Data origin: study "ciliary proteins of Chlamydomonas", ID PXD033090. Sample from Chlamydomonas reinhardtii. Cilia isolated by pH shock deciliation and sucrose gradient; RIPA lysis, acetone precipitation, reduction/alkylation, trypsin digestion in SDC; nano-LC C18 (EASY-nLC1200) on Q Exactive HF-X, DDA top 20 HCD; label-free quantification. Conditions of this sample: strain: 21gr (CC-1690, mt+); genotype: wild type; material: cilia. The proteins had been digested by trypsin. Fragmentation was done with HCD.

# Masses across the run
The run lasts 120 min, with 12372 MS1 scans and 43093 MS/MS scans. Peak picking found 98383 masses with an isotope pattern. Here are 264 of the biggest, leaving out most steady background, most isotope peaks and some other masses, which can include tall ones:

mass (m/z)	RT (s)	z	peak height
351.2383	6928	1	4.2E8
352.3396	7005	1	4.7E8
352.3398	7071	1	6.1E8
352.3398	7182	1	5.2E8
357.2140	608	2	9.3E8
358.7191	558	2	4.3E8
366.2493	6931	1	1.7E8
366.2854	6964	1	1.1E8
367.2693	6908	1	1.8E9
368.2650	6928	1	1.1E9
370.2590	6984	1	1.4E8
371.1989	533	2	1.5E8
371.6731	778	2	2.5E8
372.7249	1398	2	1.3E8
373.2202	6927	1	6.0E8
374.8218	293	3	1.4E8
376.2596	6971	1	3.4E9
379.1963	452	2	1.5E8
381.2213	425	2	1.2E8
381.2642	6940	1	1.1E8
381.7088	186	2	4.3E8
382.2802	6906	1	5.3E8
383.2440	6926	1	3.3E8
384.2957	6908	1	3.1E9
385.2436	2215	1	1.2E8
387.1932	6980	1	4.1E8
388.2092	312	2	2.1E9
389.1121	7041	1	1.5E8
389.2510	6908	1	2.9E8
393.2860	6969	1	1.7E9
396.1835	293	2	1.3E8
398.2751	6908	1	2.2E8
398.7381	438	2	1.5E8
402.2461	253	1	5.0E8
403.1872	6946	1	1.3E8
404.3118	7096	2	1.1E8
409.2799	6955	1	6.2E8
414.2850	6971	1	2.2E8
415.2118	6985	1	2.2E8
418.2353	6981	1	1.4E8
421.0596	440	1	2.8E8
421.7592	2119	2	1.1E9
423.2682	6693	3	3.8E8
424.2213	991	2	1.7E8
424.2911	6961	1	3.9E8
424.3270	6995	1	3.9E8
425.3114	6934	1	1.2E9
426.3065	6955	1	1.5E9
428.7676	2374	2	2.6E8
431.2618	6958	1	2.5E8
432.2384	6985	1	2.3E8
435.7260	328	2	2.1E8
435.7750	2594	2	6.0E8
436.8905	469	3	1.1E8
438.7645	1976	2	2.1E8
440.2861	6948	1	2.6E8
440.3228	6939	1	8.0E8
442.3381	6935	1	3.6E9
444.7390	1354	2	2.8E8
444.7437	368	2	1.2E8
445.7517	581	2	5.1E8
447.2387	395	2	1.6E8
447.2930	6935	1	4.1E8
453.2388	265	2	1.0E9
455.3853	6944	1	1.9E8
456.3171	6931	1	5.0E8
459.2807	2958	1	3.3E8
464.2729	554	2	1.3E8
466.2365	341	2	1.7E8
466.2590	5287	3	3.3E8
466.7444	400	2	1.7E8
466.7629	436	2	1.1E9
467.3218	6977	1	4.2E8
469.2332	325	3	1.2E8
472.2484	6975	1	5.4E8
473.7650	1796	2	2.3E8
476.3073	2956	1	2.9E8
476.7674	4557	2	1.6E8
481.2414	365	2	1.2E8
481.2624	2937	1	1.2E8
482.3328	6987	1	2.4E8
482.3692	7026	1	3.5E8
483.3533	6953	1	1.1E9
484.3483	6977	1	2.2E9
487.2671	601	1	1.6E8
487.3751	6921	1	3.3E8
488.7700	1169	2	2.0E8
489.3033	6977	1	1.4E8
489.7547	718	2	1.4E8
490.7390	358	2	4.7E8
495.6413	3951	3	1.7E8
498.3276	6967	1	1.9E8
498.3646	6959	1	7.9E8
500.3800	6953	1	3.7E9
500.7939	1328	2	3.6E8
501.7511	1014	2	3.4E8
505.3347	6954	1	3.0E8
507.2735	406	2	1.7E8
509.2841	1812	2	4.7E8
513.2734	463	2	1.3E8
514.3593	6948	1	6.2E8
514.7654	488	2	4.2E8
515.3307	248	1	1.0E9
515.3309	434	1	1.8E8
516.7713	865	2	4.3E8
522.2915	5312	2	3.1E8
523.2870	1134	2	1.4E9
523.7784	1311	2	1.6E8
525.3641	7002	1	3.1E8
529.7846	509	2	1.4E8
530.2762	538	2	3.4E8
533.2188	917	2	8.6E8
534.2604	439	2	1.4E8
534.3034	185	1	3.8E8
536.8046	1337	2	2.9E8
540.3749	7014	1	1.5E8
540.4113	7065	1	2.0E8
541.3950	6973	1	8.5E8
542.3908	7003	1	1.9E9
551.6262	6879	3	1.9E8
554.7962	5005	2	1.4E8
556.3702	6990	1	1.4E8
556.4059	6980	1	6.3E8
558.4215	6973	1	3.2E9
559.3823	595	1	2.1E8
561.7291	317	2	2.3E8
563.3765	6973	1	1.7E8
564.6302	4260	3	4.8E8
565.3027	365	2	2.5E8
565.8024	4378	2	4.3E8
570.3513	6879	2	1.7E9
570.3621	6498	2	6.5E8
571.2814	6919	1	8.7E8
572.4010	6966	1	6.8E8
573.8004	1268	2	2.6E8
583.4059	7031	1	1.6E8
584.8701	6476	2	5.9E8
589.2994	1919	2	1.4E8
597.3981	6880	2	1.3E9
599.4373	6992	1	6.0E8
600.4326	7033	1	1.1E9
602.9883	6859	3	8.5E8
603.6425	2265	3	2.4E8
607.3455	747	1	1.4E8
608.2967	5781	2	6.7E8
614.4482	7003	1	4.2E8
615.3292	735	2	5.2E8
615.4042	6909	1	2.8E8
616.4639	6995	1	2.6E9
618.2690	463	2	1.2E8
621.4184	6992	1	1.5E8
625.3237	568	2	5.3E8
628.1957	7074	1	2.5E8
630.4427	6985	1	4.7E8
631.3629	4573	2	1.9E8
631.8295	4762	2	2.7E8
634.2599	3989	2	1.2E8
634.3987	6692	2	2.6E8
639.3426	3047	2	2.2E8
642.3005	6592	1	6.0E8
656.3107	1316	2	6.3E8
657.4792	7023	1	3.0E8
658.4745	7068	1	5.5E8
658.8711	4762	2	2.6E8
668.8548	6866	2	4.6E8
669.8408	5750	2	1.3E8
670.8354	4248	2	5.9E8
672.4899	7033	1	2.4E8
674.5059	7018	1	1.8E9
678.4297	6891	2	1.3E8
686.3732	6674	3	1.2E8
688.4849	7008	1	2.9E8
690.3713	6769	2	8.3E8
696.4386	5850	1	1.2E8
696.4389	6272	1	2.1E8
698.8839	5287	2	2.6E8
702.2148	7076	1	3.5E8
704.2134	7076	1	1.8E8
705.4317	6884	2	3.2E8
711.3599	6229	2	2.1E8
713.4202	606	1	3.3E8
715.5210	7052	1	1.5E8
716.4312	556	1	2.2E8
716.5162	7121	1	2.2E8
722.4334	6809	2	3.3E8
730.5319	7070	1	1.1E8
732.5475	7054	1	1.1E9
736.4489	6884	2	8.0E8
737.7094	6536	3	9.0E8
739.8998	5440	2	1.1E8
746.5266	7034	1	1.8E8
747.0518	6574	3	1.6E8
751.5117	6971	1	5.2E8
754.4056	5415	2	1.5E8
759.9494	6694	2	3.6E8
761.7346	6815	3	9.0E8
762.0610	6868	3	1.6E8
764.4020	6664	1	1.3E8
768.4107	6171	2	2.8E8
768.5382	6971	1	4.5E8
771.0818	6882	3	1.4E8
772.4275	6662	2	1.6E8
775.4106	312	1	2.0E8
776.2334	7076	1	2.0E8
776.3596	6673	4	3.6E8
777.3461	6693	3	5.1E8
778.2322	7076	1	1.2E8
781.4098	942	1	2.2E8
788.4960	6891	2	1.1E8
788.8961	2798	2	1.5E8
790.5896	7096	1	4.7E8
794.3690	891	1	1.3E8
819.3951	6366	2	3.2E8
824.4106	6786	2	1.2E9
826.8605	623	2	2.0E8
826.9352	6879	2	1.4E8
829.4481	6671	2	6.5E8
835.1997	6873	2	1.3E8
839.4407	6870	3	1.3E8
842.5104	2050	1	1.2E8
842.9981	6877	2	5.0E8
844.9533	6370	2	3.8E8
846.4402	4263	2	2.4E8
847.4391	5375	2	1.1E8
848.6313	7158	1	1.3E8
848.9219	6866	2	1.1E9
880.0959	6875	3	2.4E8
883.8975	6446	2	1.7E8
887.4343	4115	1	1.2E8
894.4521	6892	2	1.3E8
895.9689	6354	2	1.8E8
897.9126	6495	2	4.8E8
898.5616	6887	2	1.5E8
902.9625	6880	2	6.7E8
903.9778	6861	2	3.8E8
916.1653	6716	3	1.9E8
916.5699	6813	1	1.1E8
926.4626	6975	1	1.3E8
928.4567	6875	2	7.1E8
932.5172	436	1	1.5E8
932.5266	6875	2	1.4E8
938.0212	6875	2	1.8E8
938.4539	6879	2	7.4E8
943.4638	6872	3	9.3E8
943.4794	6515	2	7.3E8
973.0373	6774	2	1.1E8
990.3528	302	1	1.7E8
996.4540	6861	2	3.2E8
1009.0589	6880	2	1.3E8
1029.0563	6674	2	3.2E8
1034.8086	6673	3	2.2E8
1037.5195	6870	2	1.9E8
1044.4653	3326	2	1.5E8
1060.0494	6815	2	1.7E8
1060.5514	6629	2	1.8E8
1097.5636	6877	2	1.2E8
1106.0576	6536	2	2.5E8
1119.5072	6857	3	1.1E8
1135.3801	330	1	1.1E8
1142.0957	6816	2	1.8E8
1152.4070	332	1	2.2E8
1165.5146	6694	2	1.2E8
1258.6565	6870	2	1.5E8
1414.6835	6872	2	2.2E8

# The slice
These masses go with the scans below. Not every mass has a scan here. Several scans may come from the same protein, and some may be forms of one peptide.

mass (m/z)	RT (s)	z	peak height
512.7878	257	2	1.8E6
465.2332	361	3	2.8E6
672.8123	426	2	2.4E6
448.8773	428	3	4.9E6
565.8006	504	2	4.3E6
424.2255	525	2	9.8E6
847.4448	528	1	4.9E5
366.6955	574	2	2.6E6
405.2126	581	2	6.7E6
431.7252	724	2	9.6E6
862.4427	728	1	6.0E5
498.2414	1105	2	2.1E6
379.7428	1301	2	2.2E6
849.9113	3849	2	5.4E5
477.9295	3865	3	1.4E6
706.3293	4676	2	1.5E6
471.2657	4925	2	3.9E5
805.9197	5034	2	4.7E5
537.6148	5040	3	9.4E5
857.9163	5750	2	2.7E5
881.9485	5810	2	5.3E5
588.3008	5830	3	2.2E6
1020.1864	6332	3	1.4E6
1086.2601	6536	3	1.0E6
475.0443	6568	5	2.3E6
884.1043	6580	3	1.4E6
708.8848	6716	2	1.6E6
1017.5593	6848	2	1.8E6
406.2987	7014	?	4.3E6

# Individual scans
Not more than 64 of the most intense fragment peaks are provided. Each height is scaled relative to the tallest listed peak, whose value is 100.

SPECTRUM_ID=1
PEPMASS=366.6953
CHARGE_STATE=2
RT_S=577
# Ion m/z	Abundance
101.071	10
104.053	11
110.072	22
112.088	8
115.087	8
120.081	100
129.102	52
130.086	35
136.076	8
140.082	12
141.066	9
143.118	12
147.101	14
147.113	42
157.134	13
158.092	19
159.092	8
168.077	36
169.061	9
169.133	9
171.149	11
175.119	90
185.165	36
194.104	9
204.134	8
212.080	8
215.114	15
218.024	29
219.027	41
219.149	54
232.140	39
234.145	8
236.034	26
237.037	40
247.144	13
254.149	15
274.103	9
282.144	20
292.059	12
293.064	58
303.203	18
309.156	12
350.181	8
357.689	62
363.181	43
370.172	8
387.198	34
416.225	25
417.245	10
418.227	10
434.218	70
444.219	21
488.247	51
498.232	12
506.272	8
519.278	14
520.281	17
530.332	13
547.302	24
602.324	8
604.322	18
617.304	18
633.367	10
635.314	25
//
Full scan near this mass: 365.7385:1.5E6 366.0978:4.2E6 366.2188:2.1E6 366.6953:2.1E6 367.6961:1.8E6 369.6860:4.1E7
First choice: QGLAMGR
Posterior probability: 99%
Protein: Cilia- and flagella-associated protein 74 (CFAP74, D4P3R7)
Explained peaks: 175.119 -> y1 | 434.218 -> y4 | 357.689 -> precursor-H2O 2+ | 363.181 -> y3 | 232.140 -> y2 | 168.077 -> b2-H2O | 547.302 -> y5 | 282.144 -> b3-NH3 | 158.092 -> a2 | 604.322 -> y6 | 215.114 -> y2-NH3 | 104.053 -> immonium M | 101.071 -> a1 | 169.061 -> b2-NH3 | 112.088 -> immonium R-NH3

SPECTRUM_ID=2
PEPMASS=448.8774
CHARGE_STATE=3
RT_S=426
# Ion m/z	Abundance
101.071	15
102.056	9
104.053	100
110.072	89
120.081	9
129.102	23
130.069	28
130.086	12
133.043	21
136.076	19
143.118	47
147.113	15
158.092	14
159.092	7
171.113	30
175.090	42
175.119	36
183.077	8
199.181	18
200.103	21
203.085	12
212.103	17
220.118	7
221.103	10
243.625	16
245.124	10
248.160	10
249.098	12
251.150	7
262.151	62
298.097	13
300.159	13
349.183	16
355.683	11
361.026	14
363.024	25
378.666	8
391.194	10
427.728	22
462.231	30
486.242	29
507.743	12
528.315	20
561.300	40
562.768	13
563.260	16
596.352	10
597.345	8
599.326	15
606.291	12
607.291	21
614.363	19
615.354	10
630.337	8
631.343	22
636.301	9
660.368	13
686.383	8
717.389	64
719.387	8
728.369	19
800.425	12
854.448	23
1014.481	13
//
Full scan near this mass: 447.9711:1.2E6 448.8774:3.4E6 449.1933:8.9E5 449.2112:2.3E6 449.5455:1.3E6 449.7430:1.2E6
First choice: MAQC(+57.02)HGVVAESR
Posterior probability: 99%
Protein: Uncharacterized protein (CHLRE_17g740261v5, A0A2K3CRP4)
Explained peaks: 104.053 -> immonium M | 110.072 -> immonium H | 717.389 -> y7 | 262.151 -> y2 | 143.118 -> VA-CO internal | 175.090 -> a2 | 561.300 -> y5 | 175.119 -> y1 | 171.113 -> VA internal | 462.231 -> y4 | 854.448 -> y8 | 427.728 -> y8 2+ | 200.103 -> AQ internal | 133.043 -> immonium C(cam) | 607.291 -> y11 2+ | 563.260 -> y10-NH3 2+ | 101.071 -> immonium Q | 158.092 -> y1-NH3 | 660.368 -> y6 | 1014.481 -> y9 | 562.768 -> y10-H2O 2+ | 298.097 -> C(+57.02)H internal | 203.085 -> b2 | 507.743 -> y9 2+ | 245.124 -> y2-NH3 | 391.194 -> y3 | 102.056 -> immonium E

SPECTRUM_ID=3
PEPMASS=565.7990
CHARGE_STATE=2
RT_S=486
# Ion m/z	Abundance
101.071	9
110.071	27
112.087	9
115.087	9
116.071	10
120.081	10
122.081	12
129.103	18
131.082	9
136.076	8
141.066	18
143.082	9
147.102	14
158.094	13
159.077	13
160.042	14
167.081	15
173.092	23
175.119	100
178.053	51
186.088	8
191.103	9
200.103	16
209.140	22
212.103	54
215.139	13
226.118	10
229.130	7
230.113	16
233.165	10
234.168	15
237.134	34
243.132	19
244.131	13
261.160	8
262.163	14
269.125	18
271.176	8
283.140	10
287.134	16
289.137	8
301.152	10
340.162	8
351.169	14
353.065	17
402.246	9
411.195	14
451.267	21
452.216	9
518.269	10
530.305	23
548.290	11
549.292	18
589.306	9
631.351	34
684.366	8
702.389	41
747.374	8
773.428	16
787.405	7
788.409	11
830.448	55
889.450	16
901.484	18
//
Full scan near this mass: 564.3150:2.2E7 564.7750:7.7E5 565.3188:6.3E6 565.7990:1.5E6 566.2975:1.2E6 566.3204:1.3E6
First choice: GTAAGAATGAGVAR
Posterior probability: 99%
Protein: Uncharacterized protein (CHLRE_03g168000v5, A0A2K3DWV8)
Explained peaks: 175.119 -> y1 | 830.448 -> y10 | 212.103 -> b3-H2O | 702.389 -> y8 | 631.351 -> y7 | 530.305 -> y6 | 173.092 -> TA internal | 901.484 -> y11 | 141.066 -> b2-H2O | 773.428 -> y9 | 230.113 -> b3 | 287.134 -> TGAG internal | 200.103 -> AAG internal | 411.195 -> b6-H2O | 158.094 -> y1-NH3 | 159.077 -> b2 | 244.131 -> TAA internal | 283.140 -> b4-H2O | 226.118 -> TAA-H2O internal | 301.152 -> b4 | 115.087 -> AA-CO internal | 143.082 -> AA internal | 402.246 -> y4 | 112.087 -> immonium R-NH3 | 131.082 -> a2 | 340.162 -> b5-H2O | 186.088 -> GAG internal | 229.130 -> y2-NH3

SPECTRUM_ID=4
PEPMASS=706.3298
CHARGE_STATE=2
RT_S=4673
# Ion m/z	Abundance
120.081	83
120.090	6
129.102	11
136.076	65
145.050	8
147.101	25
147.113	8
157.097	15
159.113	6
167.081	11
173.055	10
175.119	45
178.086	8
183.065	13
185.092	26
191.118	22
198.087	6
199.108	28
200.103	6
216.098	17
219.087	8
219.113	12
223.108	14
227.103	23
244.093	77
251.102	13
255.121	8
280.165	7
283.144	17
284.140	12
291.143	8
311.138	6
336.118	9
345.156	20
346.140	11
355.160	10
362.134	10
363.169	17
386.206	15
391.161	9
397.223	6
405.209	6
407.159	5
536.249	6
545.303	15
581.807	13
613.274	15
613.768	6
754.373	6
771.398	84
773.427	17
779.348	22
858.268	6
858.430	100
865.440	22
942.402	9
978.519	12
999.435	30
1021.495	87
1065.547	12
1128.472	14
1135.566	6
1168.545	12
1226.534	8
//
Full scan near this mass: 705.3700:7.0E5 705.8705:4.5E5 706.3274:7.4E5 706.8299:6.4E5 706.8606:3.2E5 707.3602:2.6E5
First choice: GDAFYSPEQLER
Posterior probability: 99%
Protein: Uncharacterized protein (CHLRE_17g740261v5, A0A2K3CRP4)
Explained peaks: 858.430 -> y7 | 1021.495 -> y8 | 771.398 -> y6 | 120.081 -> immonium F | 244.093 -> b3 | 136.076 -> immonium Y | 175.119 -> y1 | 199.108 -> PE-CO internal | 185.092 -> SP internal | 227.103 -> PE internal | 191.118 -> AF-CO internal | 216.098 -> a3 | 283.144 -> FY-CO internal | 157.097 -> SP-CO internal | 386.206 -> y6 2+ | 545.303 -> y4 | 223.108 -> YS-CO internal | 251.102 -> YS internal | 219.113 -> AF internal | 167.081 -> SP-H2O internal | 355.160 -> PEQ internal | 173.055 -> b2 | 391.161 -> b4 | 311.138 -> FY internal | 754.373 -> y6-NH3

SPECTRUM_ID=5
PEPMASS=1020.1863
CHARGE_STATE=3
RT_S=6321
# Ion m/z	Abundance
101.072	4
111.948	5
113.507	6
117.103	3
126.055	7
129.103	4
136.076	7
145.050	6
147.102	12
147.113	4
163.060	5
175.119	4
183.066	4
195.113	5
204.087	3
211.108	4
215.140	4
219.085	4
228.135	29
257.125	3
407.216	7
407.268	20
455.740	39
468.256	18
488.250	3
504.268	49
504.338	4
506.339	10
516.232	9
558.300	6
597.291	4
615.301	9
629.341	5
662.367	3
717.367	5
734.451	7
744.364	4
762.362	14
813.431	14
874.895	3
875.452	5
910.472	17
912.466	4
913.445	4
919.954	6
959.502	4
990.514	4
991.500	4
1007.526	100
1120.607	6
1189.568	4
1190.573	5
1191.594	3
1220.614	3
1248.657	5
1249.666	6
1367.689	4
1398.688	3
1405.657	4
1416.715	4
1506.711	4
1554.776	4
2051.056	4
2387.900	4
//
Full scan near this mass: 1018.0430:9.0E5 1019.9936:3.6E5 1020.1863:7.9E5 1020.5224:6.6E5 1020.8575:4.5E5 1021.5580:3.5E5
First choice: VQIDYSPRPPVDGEQQGALPPPSAPNTAR isolated at M+1
Posterior probability: 75%
Lower-ranked matches: VQIDYSPRPPVDGEQ(+0.98)QGALPPPSAPNTAR [10%]; VQIDYSPRPPVDGEQQ(+0.98)GALPPPSAPNTAR [10%]
Protein: Cilia- and flagella-associated protein 74 (CFAP74, D4P3R7)
Explained peaks (best match): 1007.526 -> y10 | 504.268 -> y10 2+ | 455.740 -> y9 2+ | 228.135 -> b2 | 910.472 -> y9 | 813.431 -> y8 | 136.076 -> immonium Y | 407.216 -> y8 2+ | 1249.666 -> y13 isotope | 1120.607 -> y11 | 558.300 -> y5 | 1248.657 -> y13 | 629.341 -> y6 | 195.113 -> PP internal | 959.502 -> b8 | 101.072 -> immonium Q | 2051.056 -> b19 | 211.108 -> b2-NH3 | 175.119 -> y1 | 1367.689 -> b12 | 990.514 -> y10-NH3 | 662.367 -> PRPPVD internal | 257.125 -> QQ internal

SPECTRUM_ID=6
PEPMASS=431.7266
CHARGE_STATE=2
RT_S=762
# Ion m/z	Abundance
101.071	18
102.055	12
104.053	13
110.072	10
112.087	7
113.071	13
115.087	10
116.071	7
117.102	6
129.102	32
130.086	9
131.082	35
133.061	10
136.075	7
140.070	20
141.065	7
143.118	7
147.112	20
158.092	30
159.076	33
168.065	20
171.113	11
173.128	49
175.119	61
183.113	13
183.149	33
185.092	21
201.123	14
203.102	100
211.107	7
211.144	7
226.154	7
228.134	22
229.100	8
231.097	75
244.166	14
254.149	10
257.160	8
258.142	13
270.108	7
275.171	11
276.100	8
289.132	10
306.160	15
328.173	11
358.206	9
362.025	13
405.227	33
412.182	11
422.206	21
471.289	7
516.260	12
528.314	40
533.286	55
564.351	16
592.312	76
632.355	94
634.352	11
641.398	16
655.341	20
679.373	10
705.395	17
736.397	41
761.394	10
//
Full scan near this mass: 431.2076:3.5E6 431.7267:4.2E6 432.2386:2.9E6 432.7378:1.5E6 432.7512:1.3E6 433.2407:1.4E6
First choice: TEVQVMR
Posterior probability: 99%
Protein: Uncharacterized protein (CHLRE_17g740261v5, A0A2K3CRP4)
Explained peaks: 203.102 -> a2 | 632.355 -> y5 | 231.097 -> b2 | 175.119 -> y1 | 533.286 -> y4 | 405.227 -> y3 | 158.092 -> y1-NH3 | 101.071 -> immonium Q | 306.160 -> y2 | 104.053 -> immonium M | 102.055 -> immonium E | 516.260 -> y4-NH3 | 289.132 -> y2-NH3 | 761.394 -> y6 | 112.087 -> immonium R-NH3

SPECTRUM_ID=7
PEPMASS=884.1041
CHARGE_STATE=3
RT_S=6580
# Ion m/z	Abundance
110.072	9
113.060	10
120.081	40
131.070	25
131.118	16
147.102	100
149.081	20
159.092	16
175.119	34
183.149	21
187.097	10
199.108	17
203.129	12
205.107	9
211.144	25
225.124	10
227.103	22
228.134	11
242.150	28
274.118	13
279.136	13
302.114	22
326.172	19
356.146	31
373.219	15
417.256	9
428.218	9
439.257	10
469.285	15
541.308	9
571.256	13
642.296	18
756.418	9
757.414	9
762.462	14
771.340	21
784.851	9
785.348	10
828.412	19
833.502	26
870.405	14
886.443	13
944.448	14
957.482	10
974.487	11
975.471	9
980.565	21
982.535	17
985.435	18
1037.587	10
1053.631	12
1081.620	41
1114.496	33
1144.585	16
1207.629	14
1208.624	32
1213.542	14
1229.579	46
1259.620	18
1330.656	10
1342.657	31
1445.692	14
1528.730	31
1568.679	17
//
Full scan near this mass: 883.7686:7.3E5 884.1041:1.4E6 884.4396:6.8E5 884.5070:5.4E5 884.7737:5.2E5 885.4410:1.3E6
First choice: AAGLRPPVAFTPEEVEDVEAGHSDR isolated at M+1
Posterior probability: 99%
Protein: Uncharacterized protein (CHLRE_17g740261v5, A0A2K3CRP4)
Explained peaks: 1229.579 -> b24-NH3 2+ | 1081.620 -> b11 | 120.081 -> immonium F | 175.119 -> y1 | 1114.496 -> y10 | 356.146 -> PEE internal | 242.150 -> AGL internal | 833.502 -> b9 | 771.340 -> y7 | 980.565 -> b10 | 985.435 -> y9 | 642.296 -> y6 | 1568.679 -> y14 | 373.219 -> b8-NH3 2+ | 469.285 -> b5 | 1213.542 -> y11 | 762.462 -> b8 | 870.405 -> y8 | 571.256 -> y5 | 785.348 -> y14 2+ isotope | 417.256 -> b9 2+ | 784.851 -> y14 2+ | 110.072 -> immonium H | 541.308 -> b11 2+

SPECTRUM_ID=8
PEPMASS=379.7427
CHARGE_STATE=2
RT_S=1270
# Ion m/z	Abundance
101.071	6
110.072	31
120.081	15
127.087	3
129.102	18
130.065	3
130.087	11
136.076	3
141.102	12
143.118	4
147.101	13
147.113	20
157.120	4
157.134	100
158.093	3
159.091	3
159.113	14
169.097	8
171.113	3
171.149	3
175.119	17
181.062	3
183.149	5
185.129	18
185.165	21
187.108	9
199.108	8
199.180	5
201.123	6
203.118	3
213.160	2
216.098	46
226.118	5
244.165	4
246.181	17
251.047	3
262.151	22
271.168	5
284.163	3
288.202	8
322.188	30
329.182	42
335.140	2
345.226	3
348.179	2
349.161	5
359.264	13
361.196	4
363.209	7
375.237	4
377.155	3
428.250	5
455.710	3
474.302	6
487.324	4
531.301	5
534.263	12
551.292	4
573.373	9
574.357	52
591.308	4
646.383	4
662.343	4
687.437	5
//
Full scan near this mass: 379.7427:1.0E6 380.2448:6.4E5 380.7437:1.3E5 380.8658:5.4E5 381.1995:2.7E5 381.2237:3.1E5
First choice: ALSQLVK
Posterior probability: 95%
Protein: Uncharacterized protein (CHLRE_17g740261v5, A0A2K3CRP4)
Explained peaks: 157.134 -> a2 | 574.357 -> y5 | 329.182 -> LSQ internal | 147.113 -> y1 | 185.129 -> b2 | 129.102 -> y1-H2O | 246.181 -> y2 | 359.264 -> y3 | 130.087 -> y1-NH3 | 101.071 -> immonium Q | 687.437 -> y6 | 428.250 -> SQLV internal | 244.165 -> y4 2+ | 487.324 -> y4

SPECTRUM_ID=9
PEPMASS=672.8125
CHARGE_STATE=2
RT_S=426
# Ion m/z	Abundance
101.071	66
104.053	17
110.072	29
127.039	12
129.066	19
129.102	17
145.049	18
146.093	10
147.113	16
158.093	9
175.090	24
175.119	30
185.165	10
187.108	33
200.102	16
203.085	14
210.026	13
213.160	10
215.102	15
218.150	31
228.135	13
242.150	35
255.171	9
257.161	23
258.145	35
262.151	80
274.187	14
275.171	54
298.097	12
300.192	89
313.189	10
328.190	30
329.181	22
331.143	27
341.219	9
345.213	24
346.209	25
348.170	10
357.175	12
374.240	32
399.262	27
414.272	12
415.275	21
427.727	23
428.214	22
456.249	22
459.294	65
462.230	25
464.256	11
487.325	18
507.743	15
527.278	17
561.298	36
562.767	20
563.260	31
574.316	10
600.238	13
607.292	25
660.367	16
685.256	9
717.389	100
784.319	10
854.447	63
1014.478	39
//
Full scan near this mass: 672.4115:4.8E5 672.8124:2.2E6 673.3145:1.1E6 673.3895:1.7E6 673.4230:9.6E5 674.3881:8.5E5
The same neutral mass as scan 2, in a different charge state and at about the same time. Shared peaks include that scan's y5, y6, y7, y8, y8 2+, y9, y9 2+ and y11 2+.
First choice: MAQC(+57.02)HGVVAESR
Posterior probability: 99%
Protein: Uncharacterized protein (CHLRE_17g740261v5, A0A2K3CRP4)
Explained peaks: 717.389 -> y7 | 262.151 -> y2 | 101.071 -> immonium Q | 854.447 -> y8 | 1014.478 -> y9 | 561.298 -> y5 | 563.260 -> y10-NH3 2+ | 175.119 -> y1 | 110.072 -> immonium H | 331.143 -> b3 | 607.292 -> y11 2+ | 462.230 -> y4 | 175.090 -> a2 | 427.727 -> y8 2+ | 562.767 -> y10-H2O 2+ | 104.053 -> immonium M | 660.367 -> y6 | 507.743 -> y9 2+ | 203.085 -> b2 | 784.319 -> b7 | 685.256 -> b6 | 158.093 -> y1-NH3

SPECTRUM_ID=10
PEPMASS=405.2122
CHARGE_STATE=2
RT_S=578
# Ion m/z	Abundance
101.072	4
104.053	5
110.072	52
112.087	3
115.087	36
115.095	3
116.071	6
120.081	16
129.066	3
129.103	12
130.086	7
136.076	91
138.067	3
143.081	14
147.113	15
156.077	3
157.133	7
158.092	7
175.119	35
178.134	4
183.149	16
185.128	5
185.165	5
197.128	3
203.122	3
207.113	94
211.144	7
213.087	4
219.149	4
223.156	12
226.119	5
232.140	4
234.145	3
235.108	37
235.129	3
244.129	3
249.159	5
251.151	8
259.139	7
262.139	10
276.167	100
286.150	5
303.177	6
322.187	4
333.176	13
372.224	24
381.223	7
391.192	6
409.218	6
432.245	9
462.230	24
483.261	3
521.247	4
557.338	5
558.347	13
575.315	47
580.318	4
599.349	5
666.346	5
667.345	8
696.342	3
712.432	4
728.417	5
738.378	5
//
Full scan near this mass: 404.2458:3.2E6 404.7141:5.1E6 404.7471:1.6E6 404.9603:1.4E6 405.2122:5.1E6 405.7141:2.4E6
First choice: AYLADTR
Posterior probability: 99%
Protein: Uncharacterized protein (CHLRE_17g740261v5, A0A2K3CRP4)
Explained peaks: 276.167 -> y2 | 207.113 -> a2 | 136.076 -> immonium Y | 575.315 -> y5 | 235.108 -> b2 | 175.119 -> y1 | 462.230 -> y4 | 157.133 -> LA-CO internal | 158.092 -> y1-NH3 | 259.139 -> y2-NH3 | 391.192 -> y3 | 185.128 -> LA internal | 738.378 -> y6 | 112.087 -> immonium R-NH3

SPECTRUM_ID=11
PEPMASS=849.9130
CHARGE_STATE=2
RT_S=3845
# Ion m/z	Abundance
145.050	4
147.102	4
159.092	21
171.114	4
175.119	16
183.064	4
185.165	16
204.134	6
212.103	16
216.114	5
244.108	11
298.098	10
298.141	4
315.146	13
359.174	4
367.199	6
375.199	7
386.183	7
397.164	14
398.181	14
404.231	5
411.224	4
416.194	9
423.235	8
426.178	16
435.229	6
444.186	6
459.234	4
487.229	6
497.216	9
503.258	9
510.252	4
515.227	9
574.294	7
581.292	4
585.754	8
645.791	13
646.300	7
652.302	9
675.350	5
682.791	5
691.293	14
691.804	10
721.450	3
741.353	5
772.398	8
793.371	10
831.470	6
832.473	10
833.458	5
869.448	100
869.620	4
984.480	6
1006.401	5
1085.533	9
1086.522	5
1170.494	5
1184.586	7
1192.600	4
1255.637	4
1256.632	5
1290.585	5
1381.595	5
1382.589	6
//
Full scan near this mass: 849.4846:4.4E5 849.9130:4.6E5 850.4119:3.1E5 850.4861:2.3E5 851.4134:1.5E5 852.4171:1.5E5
First choice: EAGWAVTDPPTAGAGGGGK
Posterior probability: 99%
Protein: Cilia- and flagella-associated protein 74 (CFAP74, D4P3R7)
Explained peaks: 869.448 -> y11 | 159.092 -> immonium W | 426.178 -> b4-H2O | 315.146 -> AGW internal | 244.108 -> GW internal | 515.227 -> b5 | 416.194 -> a4 | 497.216 -> b5-H2O | 1085.533 -> y13 | 503.258 -> y7 | 772.398 -> y10 | 1184.586 -> y14 | 375.199 -> y5 | 386.183 -> AGWA internal | 574.294 -> y8 | 435.229 -> y11 2+ | 444.186 -> b4 | 984.480 -> y12 | 367.199 -> PPTA internal | 487.229 -> a5 | 204.134 -> y2 | 675.350 -> y9 | 1256.632 -> y15 isotope | 216.114 -> GW-CO internal | 741.353 -> y17-NH3 2+ | 171.114 -> AV internal | 1255.637 -> y15

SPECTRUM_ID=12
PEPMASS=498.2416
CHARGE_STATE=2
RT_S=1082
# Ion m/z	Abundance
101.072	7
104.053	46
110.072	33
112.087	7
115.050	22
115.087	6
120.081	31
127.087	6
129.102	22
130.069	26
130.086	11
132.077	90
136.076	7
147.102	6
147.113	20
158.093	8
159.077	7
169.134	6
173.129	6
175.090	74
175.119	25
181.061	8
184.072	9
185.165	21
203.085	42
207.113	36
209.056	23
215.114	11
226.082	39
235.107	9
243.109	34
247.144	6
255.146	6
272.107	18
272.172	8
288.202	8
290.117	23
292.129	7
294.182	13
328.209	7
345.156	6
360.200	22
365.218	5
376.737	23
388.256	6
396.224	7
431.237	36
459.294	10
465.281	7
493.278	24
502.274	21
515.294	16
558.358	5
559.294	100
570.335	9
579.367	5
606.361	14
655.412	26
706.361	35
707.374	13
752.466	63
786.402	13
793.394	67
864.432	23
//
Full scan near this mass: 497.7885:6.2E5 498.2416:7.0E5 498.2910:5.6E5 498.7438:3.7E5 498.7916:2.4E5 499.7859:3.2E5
First choice: MASFGAAGAGR
Posterior probability: 99%
Protein: Uncharacterized protein (CHLRE_17g740261v5, A0A2K3CRP4)
Explained peaks: 559.294 -> y7 | 175.090 -> a2 | 793.394 -> y9 | 104.053 -> immonium M | 203.085 -> b2 | 431.237 -> y5 | 207.113 -> SF-CO internal | 706.361 -> y8 | 120.081 -> immonium F | 175.119 -> y1 | 864.432 -> y10 | 290.117 -> b3 | 360.200 -> y4 | 502.274 -> y6 | 272.107 -> b3-H2O | 215.114 -> y2-NH3 | 235.107 -> SF internal | 158.093 -> y1-NH3 | 159.077 -> AS internal | 292.129 -> SFG internal | 112.087 -> immonium R-NH3
Likely co-fragmented peptide: NQPPVAGAIK/2 at m/z 497.79, with 147.113 -> y1 | 243.109 -> b2 | 388.256 -> y4 | 459.294 -> y5 | 558.358 -> y6 | 655.412 -> y7 | 752.466 -> y8

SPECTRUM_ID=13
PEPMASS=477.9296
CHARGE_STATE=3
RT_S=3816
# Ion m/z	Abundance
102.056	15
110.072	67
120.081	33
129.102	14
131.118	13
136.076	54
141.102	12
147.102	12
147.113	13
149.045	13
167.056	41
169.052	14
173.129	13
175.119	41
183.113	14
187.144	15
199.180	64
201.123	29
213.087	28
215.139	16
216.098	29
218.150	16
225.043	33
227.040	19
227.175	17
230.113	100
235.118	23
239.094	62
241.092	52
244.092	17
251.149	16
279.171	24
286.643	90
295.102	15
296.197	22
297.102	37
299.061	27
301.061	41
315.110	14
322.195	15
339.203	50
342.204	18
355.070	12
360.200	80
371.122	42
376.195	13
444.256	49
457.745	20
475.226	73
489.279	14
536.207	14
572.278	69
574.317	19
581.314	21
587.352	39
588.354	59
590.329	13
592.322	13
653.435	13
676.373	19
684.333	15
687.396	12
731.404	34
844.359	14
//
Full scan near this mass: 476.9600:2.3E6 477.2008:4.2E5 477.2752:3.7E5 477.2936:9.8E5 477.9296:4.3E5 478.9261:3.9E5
First choice: LPHLNTLAPN(+0.98)GGAR
Posterior probability: 75%
Lower-ranked matches: anything else [25%]
Protein: Uncharacterized protein (CHLRE_17g740261v5, A0A2K3CRP4), if the peptide is right
Explained peaks: 286.643 -> y6 2+ | 360.200 -> y4 | 475.226 -> y5 | 572.278 -> y6 | 110.072 -> immonium H | 175.119 -> y1 | 676.373 -> b6

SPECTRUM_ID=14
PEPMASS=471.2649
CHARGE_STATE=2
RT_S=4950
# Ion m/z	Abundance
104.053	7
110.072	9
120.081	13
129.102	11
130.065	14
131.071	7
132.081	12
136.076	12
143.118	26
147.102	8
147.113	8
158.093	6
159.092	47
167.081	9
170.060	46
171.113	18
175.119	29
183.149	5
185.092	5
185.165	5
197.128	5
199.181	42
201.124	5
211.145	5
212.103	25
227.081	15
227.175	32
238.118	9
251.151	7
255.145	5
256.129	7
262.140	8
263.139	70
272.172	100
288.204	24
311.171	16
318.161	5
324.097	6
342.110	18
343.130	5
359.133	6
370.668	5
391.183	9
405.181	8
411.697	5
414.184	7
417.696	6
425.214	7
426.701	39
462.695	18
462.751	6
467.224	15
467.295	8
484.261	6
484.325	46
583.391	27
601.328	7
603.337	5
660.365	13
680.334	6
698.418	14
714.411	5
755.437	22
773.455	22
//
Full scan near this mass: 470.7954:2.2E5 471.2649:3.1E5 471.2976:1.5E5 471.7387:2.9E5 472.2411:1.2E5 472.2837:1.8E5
First choice: WGDVPLVR
Posterior probability: 90%
Protein: Uncharacterized protein (CHLRE_03g168000v5, A0A2K3DWV8)
Explained peaks: 159.092 -> immonium W | 484.325 -> y4 | 175.119 -> y1 | 583.391 -> y5 | 755.437 -> y7 | 698.418 -> y6 | 467.295 -> y4-NH3 | 462.751 -> precursor-NH3 2+ | 359.133 -> b3 | 158.093 -> y1-NH3

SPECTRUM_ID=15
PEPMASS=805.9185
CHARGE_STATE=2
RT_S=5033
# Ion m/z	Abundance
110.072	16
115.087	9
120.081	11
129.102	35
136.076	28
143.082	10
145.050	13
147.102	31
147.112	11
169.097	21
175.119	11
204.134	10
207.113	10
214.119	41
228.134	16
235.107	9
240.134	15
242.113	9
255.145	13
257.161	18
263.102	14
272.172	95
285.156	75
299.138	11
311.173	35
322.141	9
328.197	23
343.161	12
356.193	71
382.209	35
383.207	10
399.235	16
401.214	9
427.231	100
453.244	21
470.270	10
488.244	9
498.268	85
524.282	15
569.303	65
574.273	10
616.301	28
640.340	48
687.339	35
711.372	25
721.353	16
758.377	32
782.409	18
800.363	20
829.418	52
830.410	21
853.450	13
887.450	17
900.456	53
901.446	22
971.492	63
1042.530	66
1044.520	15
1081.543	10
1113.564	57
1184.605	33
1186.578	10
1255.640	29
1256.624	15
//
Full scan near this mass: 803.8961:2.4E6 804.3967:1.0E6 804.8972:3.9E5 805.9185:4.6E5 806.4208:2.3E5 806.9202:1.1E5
First choice: AAAAAAAAAAAAAAGASEPR
Posterior probability: 99%
Protein: Cilia- and flagella-associated protein 74 (CFAP74, D4P3R7)
Explained peaks: 427.231 -> b6 | 272.172 -> y2 | 498.268 -> b7 | 285.156 -> b4 | 356.193 -> b5 | 1042.530 -> y12 | 569.303 -> b8 | 971.492 -> y11 | 1113.564 -> y13 | 900.456 -> y10 | 829.418 -> y9 | 640.340 -> b9 | 214.119 -> b3 | 687.339 -> y7 | 1184.605 -> y14 | 758.377 -> y8 | 1255.640 -> y15 | 616.301 -> y6 | 711.372 -> b10 | 328.197 -> a5 | 257.161 -> a4 | 782.409 -> b11 | 399.235 -> a6 | 255.145 -> y2-NH3 | 853.450 -> b12 | 175.119 -> y1 | 143.082 -> b2 | 470.270 -> a7 | 383.207 -> y3-H2O | 115.087 -> a2 | 488.244 -> y4 | 401.214 -> y3

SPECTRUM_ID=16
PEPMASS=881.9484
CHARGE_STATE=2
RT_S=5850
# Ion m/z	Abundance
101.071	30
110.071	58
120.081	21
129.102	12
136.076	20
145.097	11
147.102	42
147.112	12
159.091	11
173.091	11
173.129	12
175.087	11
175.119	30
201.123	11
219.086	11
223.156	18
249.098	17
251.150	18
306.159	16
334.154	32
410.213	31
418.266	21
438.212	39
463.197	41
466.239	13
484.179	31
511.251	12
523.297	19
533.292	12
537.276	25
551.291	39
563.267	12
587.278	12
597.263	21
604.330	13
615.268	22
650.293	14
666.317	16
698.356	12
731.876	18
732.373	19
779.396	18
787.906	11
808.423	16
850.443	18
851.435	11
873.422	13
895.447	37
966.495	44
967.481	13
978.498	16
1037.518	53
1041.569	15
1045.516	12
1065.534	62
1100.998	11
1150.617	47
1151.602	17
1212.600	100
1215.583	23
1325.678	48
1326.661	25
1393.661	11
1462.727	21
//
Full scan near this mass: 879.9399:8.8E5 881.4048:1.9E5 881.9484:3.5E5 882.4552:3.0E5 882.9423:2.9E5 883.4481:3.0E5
First choice: TAQHLFSQALEAYQR
Posterior probability: 99%
Protein: Uncharacterized protein (CHLRE_17g740261v5, A0A2K3CRP4)
Explained peaks: 1212.600 -> y10 | 1065.534 -> y9 | 110.071 -> immonium H | 1325.678 -> y11 | 966.495 -> b9-H2O | 438.212 -> b4 | 551.291 -> b5 | 895.447 -> b8-H2O | 410.213 -> a4 | 175.119 -> y1 | 101.071 -> immonium Q | 537.276 -> y4 | 1462.727 -> y12 | 120.081 -> immonium F | 136.076 -> immonium Y | 523.297 -> a5 | 732.373 -> y12 2+ isotope | 779.396 -> y6 | 850.443 -> y7 | 251.150 -> HL internal | 223.156 -> HL-CO internal | 731.876 -> y12 2+ | 666.317 -> y5 | 978.498 -> y8 | 873.422 -> precursor-NH3 2+ | 466.239 -> y3 | 698.356 -> b6 | 533.292 -> b5-H2O | 145.097 -> a2 | 173.091 -> b2

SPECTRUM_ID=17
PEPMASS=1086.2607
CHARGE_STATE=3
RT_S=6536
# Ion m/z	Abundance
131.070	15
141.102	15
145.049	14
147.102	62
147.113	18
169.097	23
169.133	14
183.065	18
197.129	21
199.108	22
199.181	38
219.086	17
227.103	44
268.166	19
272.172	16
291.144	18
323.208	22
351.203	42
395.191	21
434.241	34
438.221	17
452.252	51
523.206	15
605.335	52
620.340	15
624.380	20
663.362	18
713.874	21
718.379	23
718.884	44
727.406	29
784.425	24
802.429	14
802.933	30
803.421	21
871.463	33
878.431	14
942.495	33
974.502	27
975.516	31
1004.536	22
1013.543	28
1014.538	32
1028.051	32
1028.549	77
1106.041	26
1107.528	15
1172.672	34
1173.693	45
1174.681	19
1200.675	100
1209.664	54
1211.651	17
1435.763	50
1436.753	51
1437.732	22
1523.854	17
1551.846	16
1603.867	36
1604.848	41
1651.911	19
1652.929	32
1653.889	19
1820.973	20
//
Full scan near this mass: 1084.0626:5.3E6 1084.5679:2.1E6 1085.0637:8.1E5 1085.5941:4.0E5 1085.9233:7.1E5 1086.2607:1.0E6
First choice: LLPGSRPPGEPVPPGVTPAPEPVAASGPGAGAAGVK isolated at M+2
Posterior probability: 90%
Protein: Cilia- and flagella-associated protein 74 (CFAP74, D4P3R7)
Explained peaks: 1200.675 -> b12 | 1028.549 -> y24 2+ isotope | 1209.664 -> y15 | 605.335 -> y15 2+ | 452.252 -> PPGVT internal | 1435.763 -> y17 | 718.884 -> y17 2+ isotope | 351.203 -> VPPG internal | 199.181 -> a2 | 1603.867 -> y19 | 1172.672 -> a12 | 871.463 -> y11 | 942.495 -> y12 | 1028.051 -> y24 2+ | 1014.538 -> b21-H2O 2+ | 802.933 -> y19 2+ isotope | 727.406 -> y9 | 1013.543 -> y13 | 784.425 -> y10 | 718.379 -> y17 2+ | 1004.536 -> b10 | 1437.732 -> y32 2+ | 395.191 -> PAPE internal | 624.380 -> b6 | 268.166 -> LPG internal | 1651.911 -> b17 | 147.113 -> y1 | 802.429 -> y19 2+

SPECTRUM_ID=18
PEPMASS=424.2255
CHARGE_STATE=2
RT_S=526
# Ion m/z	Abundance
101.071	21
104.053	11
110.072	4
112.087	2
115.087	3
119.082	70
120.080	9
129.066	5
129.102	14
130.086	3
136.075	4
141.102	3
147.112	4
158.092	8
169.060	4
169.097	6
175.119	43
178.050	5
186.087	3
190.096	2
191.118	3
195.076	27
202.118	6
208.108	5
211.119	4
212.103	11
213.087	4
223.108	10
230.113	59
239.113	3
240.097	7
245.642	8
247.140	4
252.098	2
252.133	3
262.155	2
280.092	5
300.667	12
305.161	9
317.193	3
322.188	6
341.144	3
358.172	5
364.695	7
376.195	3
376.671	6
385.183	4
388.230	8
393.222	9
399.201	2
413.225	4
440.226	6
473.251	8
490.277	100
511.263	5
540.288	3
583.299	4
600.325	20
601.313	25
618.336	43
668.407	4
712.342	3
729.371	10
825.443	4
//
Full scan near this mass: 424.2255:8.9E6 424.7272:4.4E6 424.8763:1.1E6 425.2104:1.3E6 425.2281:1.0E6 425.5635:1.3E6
First choice: TQQPAFR
Posterior probability: 99%
Protein: Uncharacterized protein (CHLRE_17g740261v5, A0A2K3CRP4)
Explained peaks: 490.277 -> y4 | 230.113 -> b2 | 618.336 -> y5 | 175.119 -> y1 | 601.313 -> y5-NH3 | 101.071 -> immonium Q | 212.103 -> b2-H2O | 729.371 -> y6-NH3 | 305.161 -> y2-NH3 | 120.080 -> immonium F | 393.222 -> y3 | 473.251 -> y4-NH3 | 245.642 -> y4 2+ | 158.092 -> y1-NH3 | 202.118 -> a2 | 169.097 -> PA internal | 322.188 -> y2 | 358.172 -> b3 | 213.087 -> b2-NH3 | 341.144 -> b3-NH3 | 141.102 -> PA-CO internal | 376.195 -> y3-NH3 | 112.087 -> immonium R-NH3
Likely co-fragmented peptide: ARPDAMDGAAAAR/3 at m/z 424.88, with 317.193 -> y3 | 388.230 -> y4 | 440.226 -> b4 | 511.263 -> b5

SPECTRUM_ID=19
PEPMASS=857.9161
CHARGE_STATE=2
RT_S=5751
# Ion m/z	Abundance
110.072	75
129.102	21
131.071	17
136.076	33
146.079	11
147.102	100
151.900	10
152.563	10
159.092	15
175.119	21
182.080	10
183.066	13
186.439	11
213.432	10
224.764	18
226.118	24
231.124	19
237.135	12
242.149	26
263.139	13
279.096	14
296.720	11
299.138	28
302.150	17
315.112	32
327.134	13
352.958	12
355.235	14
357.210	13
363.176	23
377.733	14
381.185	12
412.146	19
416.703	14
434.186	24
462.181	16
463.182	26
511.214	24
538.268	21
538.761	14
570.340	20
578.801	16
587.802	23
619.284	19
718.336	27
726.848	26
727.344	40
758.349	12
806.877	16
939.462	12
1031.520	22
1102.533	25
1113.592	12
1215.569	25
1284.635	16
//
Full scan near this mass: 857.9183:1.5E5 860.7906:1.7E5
First choice: unknown

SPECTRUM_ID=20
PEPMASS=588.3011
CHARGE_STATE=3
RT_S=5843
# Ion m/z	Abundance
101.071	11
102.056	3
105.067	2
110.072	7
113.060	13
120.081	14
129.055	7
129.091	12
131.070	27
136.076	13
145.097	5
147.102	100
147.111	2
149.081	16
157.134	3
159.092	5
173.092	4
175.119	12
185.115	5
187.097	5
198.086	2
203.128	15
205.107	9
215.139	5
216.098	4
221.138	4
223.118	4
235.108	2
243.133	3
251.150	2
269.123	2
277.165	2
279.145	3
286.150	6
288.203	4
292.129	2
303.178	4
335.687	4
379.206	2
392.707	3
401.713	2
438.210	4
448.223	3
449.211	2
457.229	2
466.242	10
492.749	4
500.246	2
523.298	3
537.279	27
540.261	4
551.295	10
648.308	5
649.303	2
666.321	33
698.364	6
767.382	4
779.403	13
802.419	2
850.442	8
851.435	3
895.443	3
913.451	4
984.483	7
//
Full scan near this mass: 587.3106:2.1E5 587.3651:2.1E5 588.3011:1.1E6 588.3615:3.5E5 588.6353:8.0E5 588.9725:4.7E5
Same neutral mass as scan 16, in a different charge state and at about the same time. Shared peaks include that scan's b5, b6, y1, y3, y4, y5, y6 and y7.
First choice: TAQHLFSQALEAYQR
Posterior probability: 99%
Protein: Uncharacterized protein (CHLRE_17g740261v5, A0A2K3CRP4)
Explained peaks: 666.321 -> y5 | 537.279 -> y4 | 120.081 -> immonium F | 779.403 -> y6 | 136.076 -> immonium Y | 175.119 -> y1 | 101.071 -> immonium Q | 551.295 -> b5 | 466.242 -> y3 | 850.442 -> y7 | 984.483 -> b9 | 110.072 -> immonium H | 698.364 -> b6 | 286.150 -> y2-NH3 | 145.097 -> a2 | 648.308 -> y5-H2O | 215.139 -> LE-CO internal | 913.451 -> b8 | 303.178 -> y2 | 173.092 -> b2 | 492.749 -> b9 2+ | 438.210 -> b4 | 216.098 -> SQ internal | 767.382 -> b7-H2O | 102.056 -> immonium E | 243.133 -> LE internal | 523.298 -> a5 | 448.223 -> b8-H2O 2+ | 895.443 -> b8-H2O | 449.211 -> y3-NH3 | 235.108 -> FS internal | 292.129 -> YQ internal | 198.086 -> SQ-H2O internal | 379.206 -> QHL internal | 457.229 -> b8 2+ | 251.150 -> HL internal

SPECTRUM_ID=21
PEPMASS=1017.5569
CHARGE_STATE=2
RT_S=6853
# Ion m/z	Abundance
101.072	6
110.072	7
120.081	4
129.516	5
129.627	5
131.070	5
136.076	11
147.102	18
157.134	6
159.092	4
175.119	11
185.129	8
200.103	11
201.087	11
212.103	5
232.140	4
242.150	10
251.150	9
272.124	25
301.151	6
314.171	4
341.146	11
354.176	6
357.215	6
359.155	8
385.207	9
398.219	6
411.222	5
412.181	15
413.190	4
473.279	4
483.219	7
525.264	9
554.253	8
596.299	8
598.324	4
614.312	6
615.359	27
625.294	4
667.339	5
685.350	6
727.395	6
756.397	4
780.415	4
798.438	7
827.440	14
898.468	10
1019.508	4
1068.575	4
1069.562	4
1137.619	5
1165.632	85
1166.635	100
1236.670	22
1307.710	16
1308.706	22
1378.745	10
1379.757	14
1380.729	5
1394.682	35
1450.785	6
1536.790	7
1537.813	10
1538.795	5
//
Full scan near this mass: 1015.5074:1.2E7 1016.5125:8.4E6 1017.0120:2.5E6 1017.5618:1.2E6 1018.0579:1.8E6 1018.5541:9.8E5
First choice: AEALLSAAAAPGLAPDAAAGLGR
Posterior probability: 99%
Protein: Uncharacterized protein (CHLRE_17g740261v5, A0A2K3CRP4)
Explained peaks: 1166.635 -> y13 isotope | 1165.632 -> y13 | 615.359 -> y7 | 272.124 -> b3 | 1308.706 -> y15 isotope | 1236.670 -> y14 | 1307.710 -> y15 | 1379.757 -> y16 isotope | 827.440 -> y9 | 201.087 -> b2 | 175.119 -> y1 | 200.103 -> AAG internal | 898.468 -> y10 | 1378.745 -> y16 | 242.150 -> GLA internal | 385.207 -> b4 | 1536.790 -> y18 | 483.219 -> PDAAAG internal | 798.438 -> b9 | 301.151 -> SAAA internal | 357.215 -> a4 | 727.395 -> b8 | 232.140 -> y2 | 780.415 -> b9-H2O | 473.279 -> y5 | 1068.575 -> y12 | 314.171 -> EAL internal | 598.324 -> y7-NH3

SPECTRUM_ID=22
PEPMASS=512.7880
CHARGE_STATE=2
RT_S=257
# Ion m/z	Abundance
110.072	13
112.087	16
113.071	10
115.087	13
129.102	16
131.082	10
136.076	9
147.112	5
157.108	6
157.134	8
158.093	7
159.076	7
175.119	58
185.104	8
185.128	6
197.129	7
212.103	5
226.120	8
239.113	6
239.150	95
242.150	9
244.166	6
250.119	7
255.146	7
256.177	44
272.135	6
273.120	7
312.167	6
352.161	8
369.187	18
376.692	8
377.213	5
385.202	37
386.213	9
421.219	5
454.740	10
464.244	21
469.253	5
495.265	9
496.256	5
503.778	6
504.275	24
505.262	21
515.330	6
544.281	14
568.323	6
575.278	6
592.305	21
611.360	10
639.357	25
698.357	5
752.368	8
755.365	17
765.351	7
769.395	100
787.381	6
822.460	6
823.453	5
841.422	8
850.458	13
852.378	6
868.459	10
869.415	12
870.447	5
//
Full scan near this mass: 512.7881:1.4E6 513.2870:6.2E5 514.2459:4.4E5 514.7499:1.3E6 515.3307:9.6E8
First choice: VRPQSAPNR
Posterior probability: 95%
Protein: Uncharacterized protein (CHLRE_03g168000v5, A0A2K3DWV8)
Explained peaks: 769.395 -> y7 | 239.150 -> b2-NH3 | 175.119 -> y1 | 256.177 -> b2 | 385.202 -> y7 2+ | 639.357 -> b6 | 504.275 -> precursor-NH3 2+ | 369.187 -> y3-NH3 | 112.087 -> immonium R-NH3 | 544.281 -> y5 | 850.458 -> b8 | 454.740 -> y8-NH3 2+ | 131.082 -> SA-CO internal | 611.360 -> a6 | 386.213 -> y3 | 376.692 -> y7-NH3 2+ | 226.120 -> PQ internal | 752.368 -> y7-NH3 | 158.093 -> y1-NH3 | 159.076 -> SA internal | 822.460 -> a8 | 503.778 -> precursor-H2O 2+ | 568.323 -> b5 | 157.108 -> y1-H2O | 272.135 -> y2-NH3 | 212.103 -> PN internal | 469.253 -> RPQS internal

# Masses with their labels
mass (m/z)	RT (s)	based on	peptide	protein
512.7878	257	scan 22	VRPQSAPNR	Uncharacterized protein (A0A2K3DWV8)
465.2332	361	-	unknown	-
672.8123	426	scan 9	MAQC(+57.02)HGVVAESR	Uncharacterized protein (A0A2K3CRP4)
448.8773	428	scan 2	MAQC(+57.02)HGVVAESR	Uncharacterized protein (A0A2K3CRP4)
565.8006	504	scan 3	GTAAGAATGAGVAR	Uncharacterized protein (A0A2K3DWV8)
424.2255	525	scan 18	TQQPAFR	Uncharacterized protein (A0A2K3CRP4)
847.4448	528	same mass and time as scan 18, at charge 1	TQQPAFR	Uncharacterized protein (A0A2K3CRP4)
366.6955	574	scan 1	QGLAMGR	CFAP74
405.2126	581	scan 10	AYLADTR	Uncharacterized protein (A0A2K3CRP4)
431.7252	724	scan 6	TEVQVMR	Uncharacterized protein (A0A2K3CRP4)
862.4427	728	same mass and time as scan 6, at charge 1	TEVQVMR	Uncharacterized protein (A0A2K3CRP4)
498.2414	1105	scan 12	MASFGAAGAGR	Uncharacterized protein (A0A2K3CRP4)
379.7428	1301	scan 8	ALSQLVK	Uncharacterized protein (A0A2K3CRP4)
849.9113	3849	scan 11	EAGWAVTDPPTAGAGGGGK	CFAP74
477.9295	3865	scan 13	LPHLNTLAPN(+0.98)GGAR (uncertain)	Uncharacterized protein (A0A2K3CRP4), if the peptide is right
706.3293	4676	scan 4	GDAFYSPEQLER	Uncharacterized protein (A0A2K3CRP4)
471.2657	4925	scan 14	WGDVPLVR	Uncharacterized protein (A0A2K3DWV8)
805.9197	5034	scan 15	AAAAAAAAAAAAAAGASEPR	CFAP74
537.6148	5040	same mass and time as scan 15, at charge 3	AAAAAAAAAAAAAAGASEPR	CFAP74
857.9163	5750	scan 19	unknown	-
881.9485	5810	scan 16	TAQHLFSQALEAYQR	Uncharacterized protein (A0A2K3CRP4)
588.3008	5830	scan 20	TAQHLFSQALEAYQR	Uncharacterized protein (A0A2K3CRP4)
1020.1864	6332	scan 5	VQIDYSPRPPVDGEQQGALPPPSAPNTAR isolated at M+1 (uncertain)	CFAP74
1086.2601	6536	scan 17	LLPGSRPPGEPVPPGVTPAPEPVAASGPGAGAAGVK isolated at M+2	CFAP74
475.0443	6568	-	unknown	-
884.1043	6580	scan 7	AAGLRPPVAFTPEEVEDVEAGHSDR isolated at M+1	Uncharacterized protein (A0A2K3CRP4)
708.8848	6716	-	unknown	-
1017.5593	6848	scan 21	AEALLSAAAAPGLAPDAAAGLGR	Uncharacterized protein (A0A2K3CRP4)
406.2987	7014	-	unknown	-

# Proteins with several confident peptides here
- Scans 1, 5, 11, 15 and 17: 5 peptides of Cilia- and flagella-associated protein 74 (CFAP74, D4P3R7). These scans cover residues 1173-1201, 1311-1317, 1740-1759, 1807-1825 and 1892-1927 of its 1940 residues.
- Scans 2, 4, 6, 7, 8, 9, 10, 12, 16, 18, 20 and 21: 10 peptides of Uncharacterized protein (CHLRE_17g740261v5, A0A2K3CRP4). These scans cover residues 296-325, 327-358, 373-384, 416-427, 485-491, 615-629, 650-656 and 661-671 of its 810 residues. Scan 13 may belong here too.
- Scans 3, 14 and 22: 3 peptides of Uncharacterized protein (CHLRE_03g168000v5, A0A2K3DWV8). These scans cover residues 337-344, 514-527 and 896-904 of its 956 residues.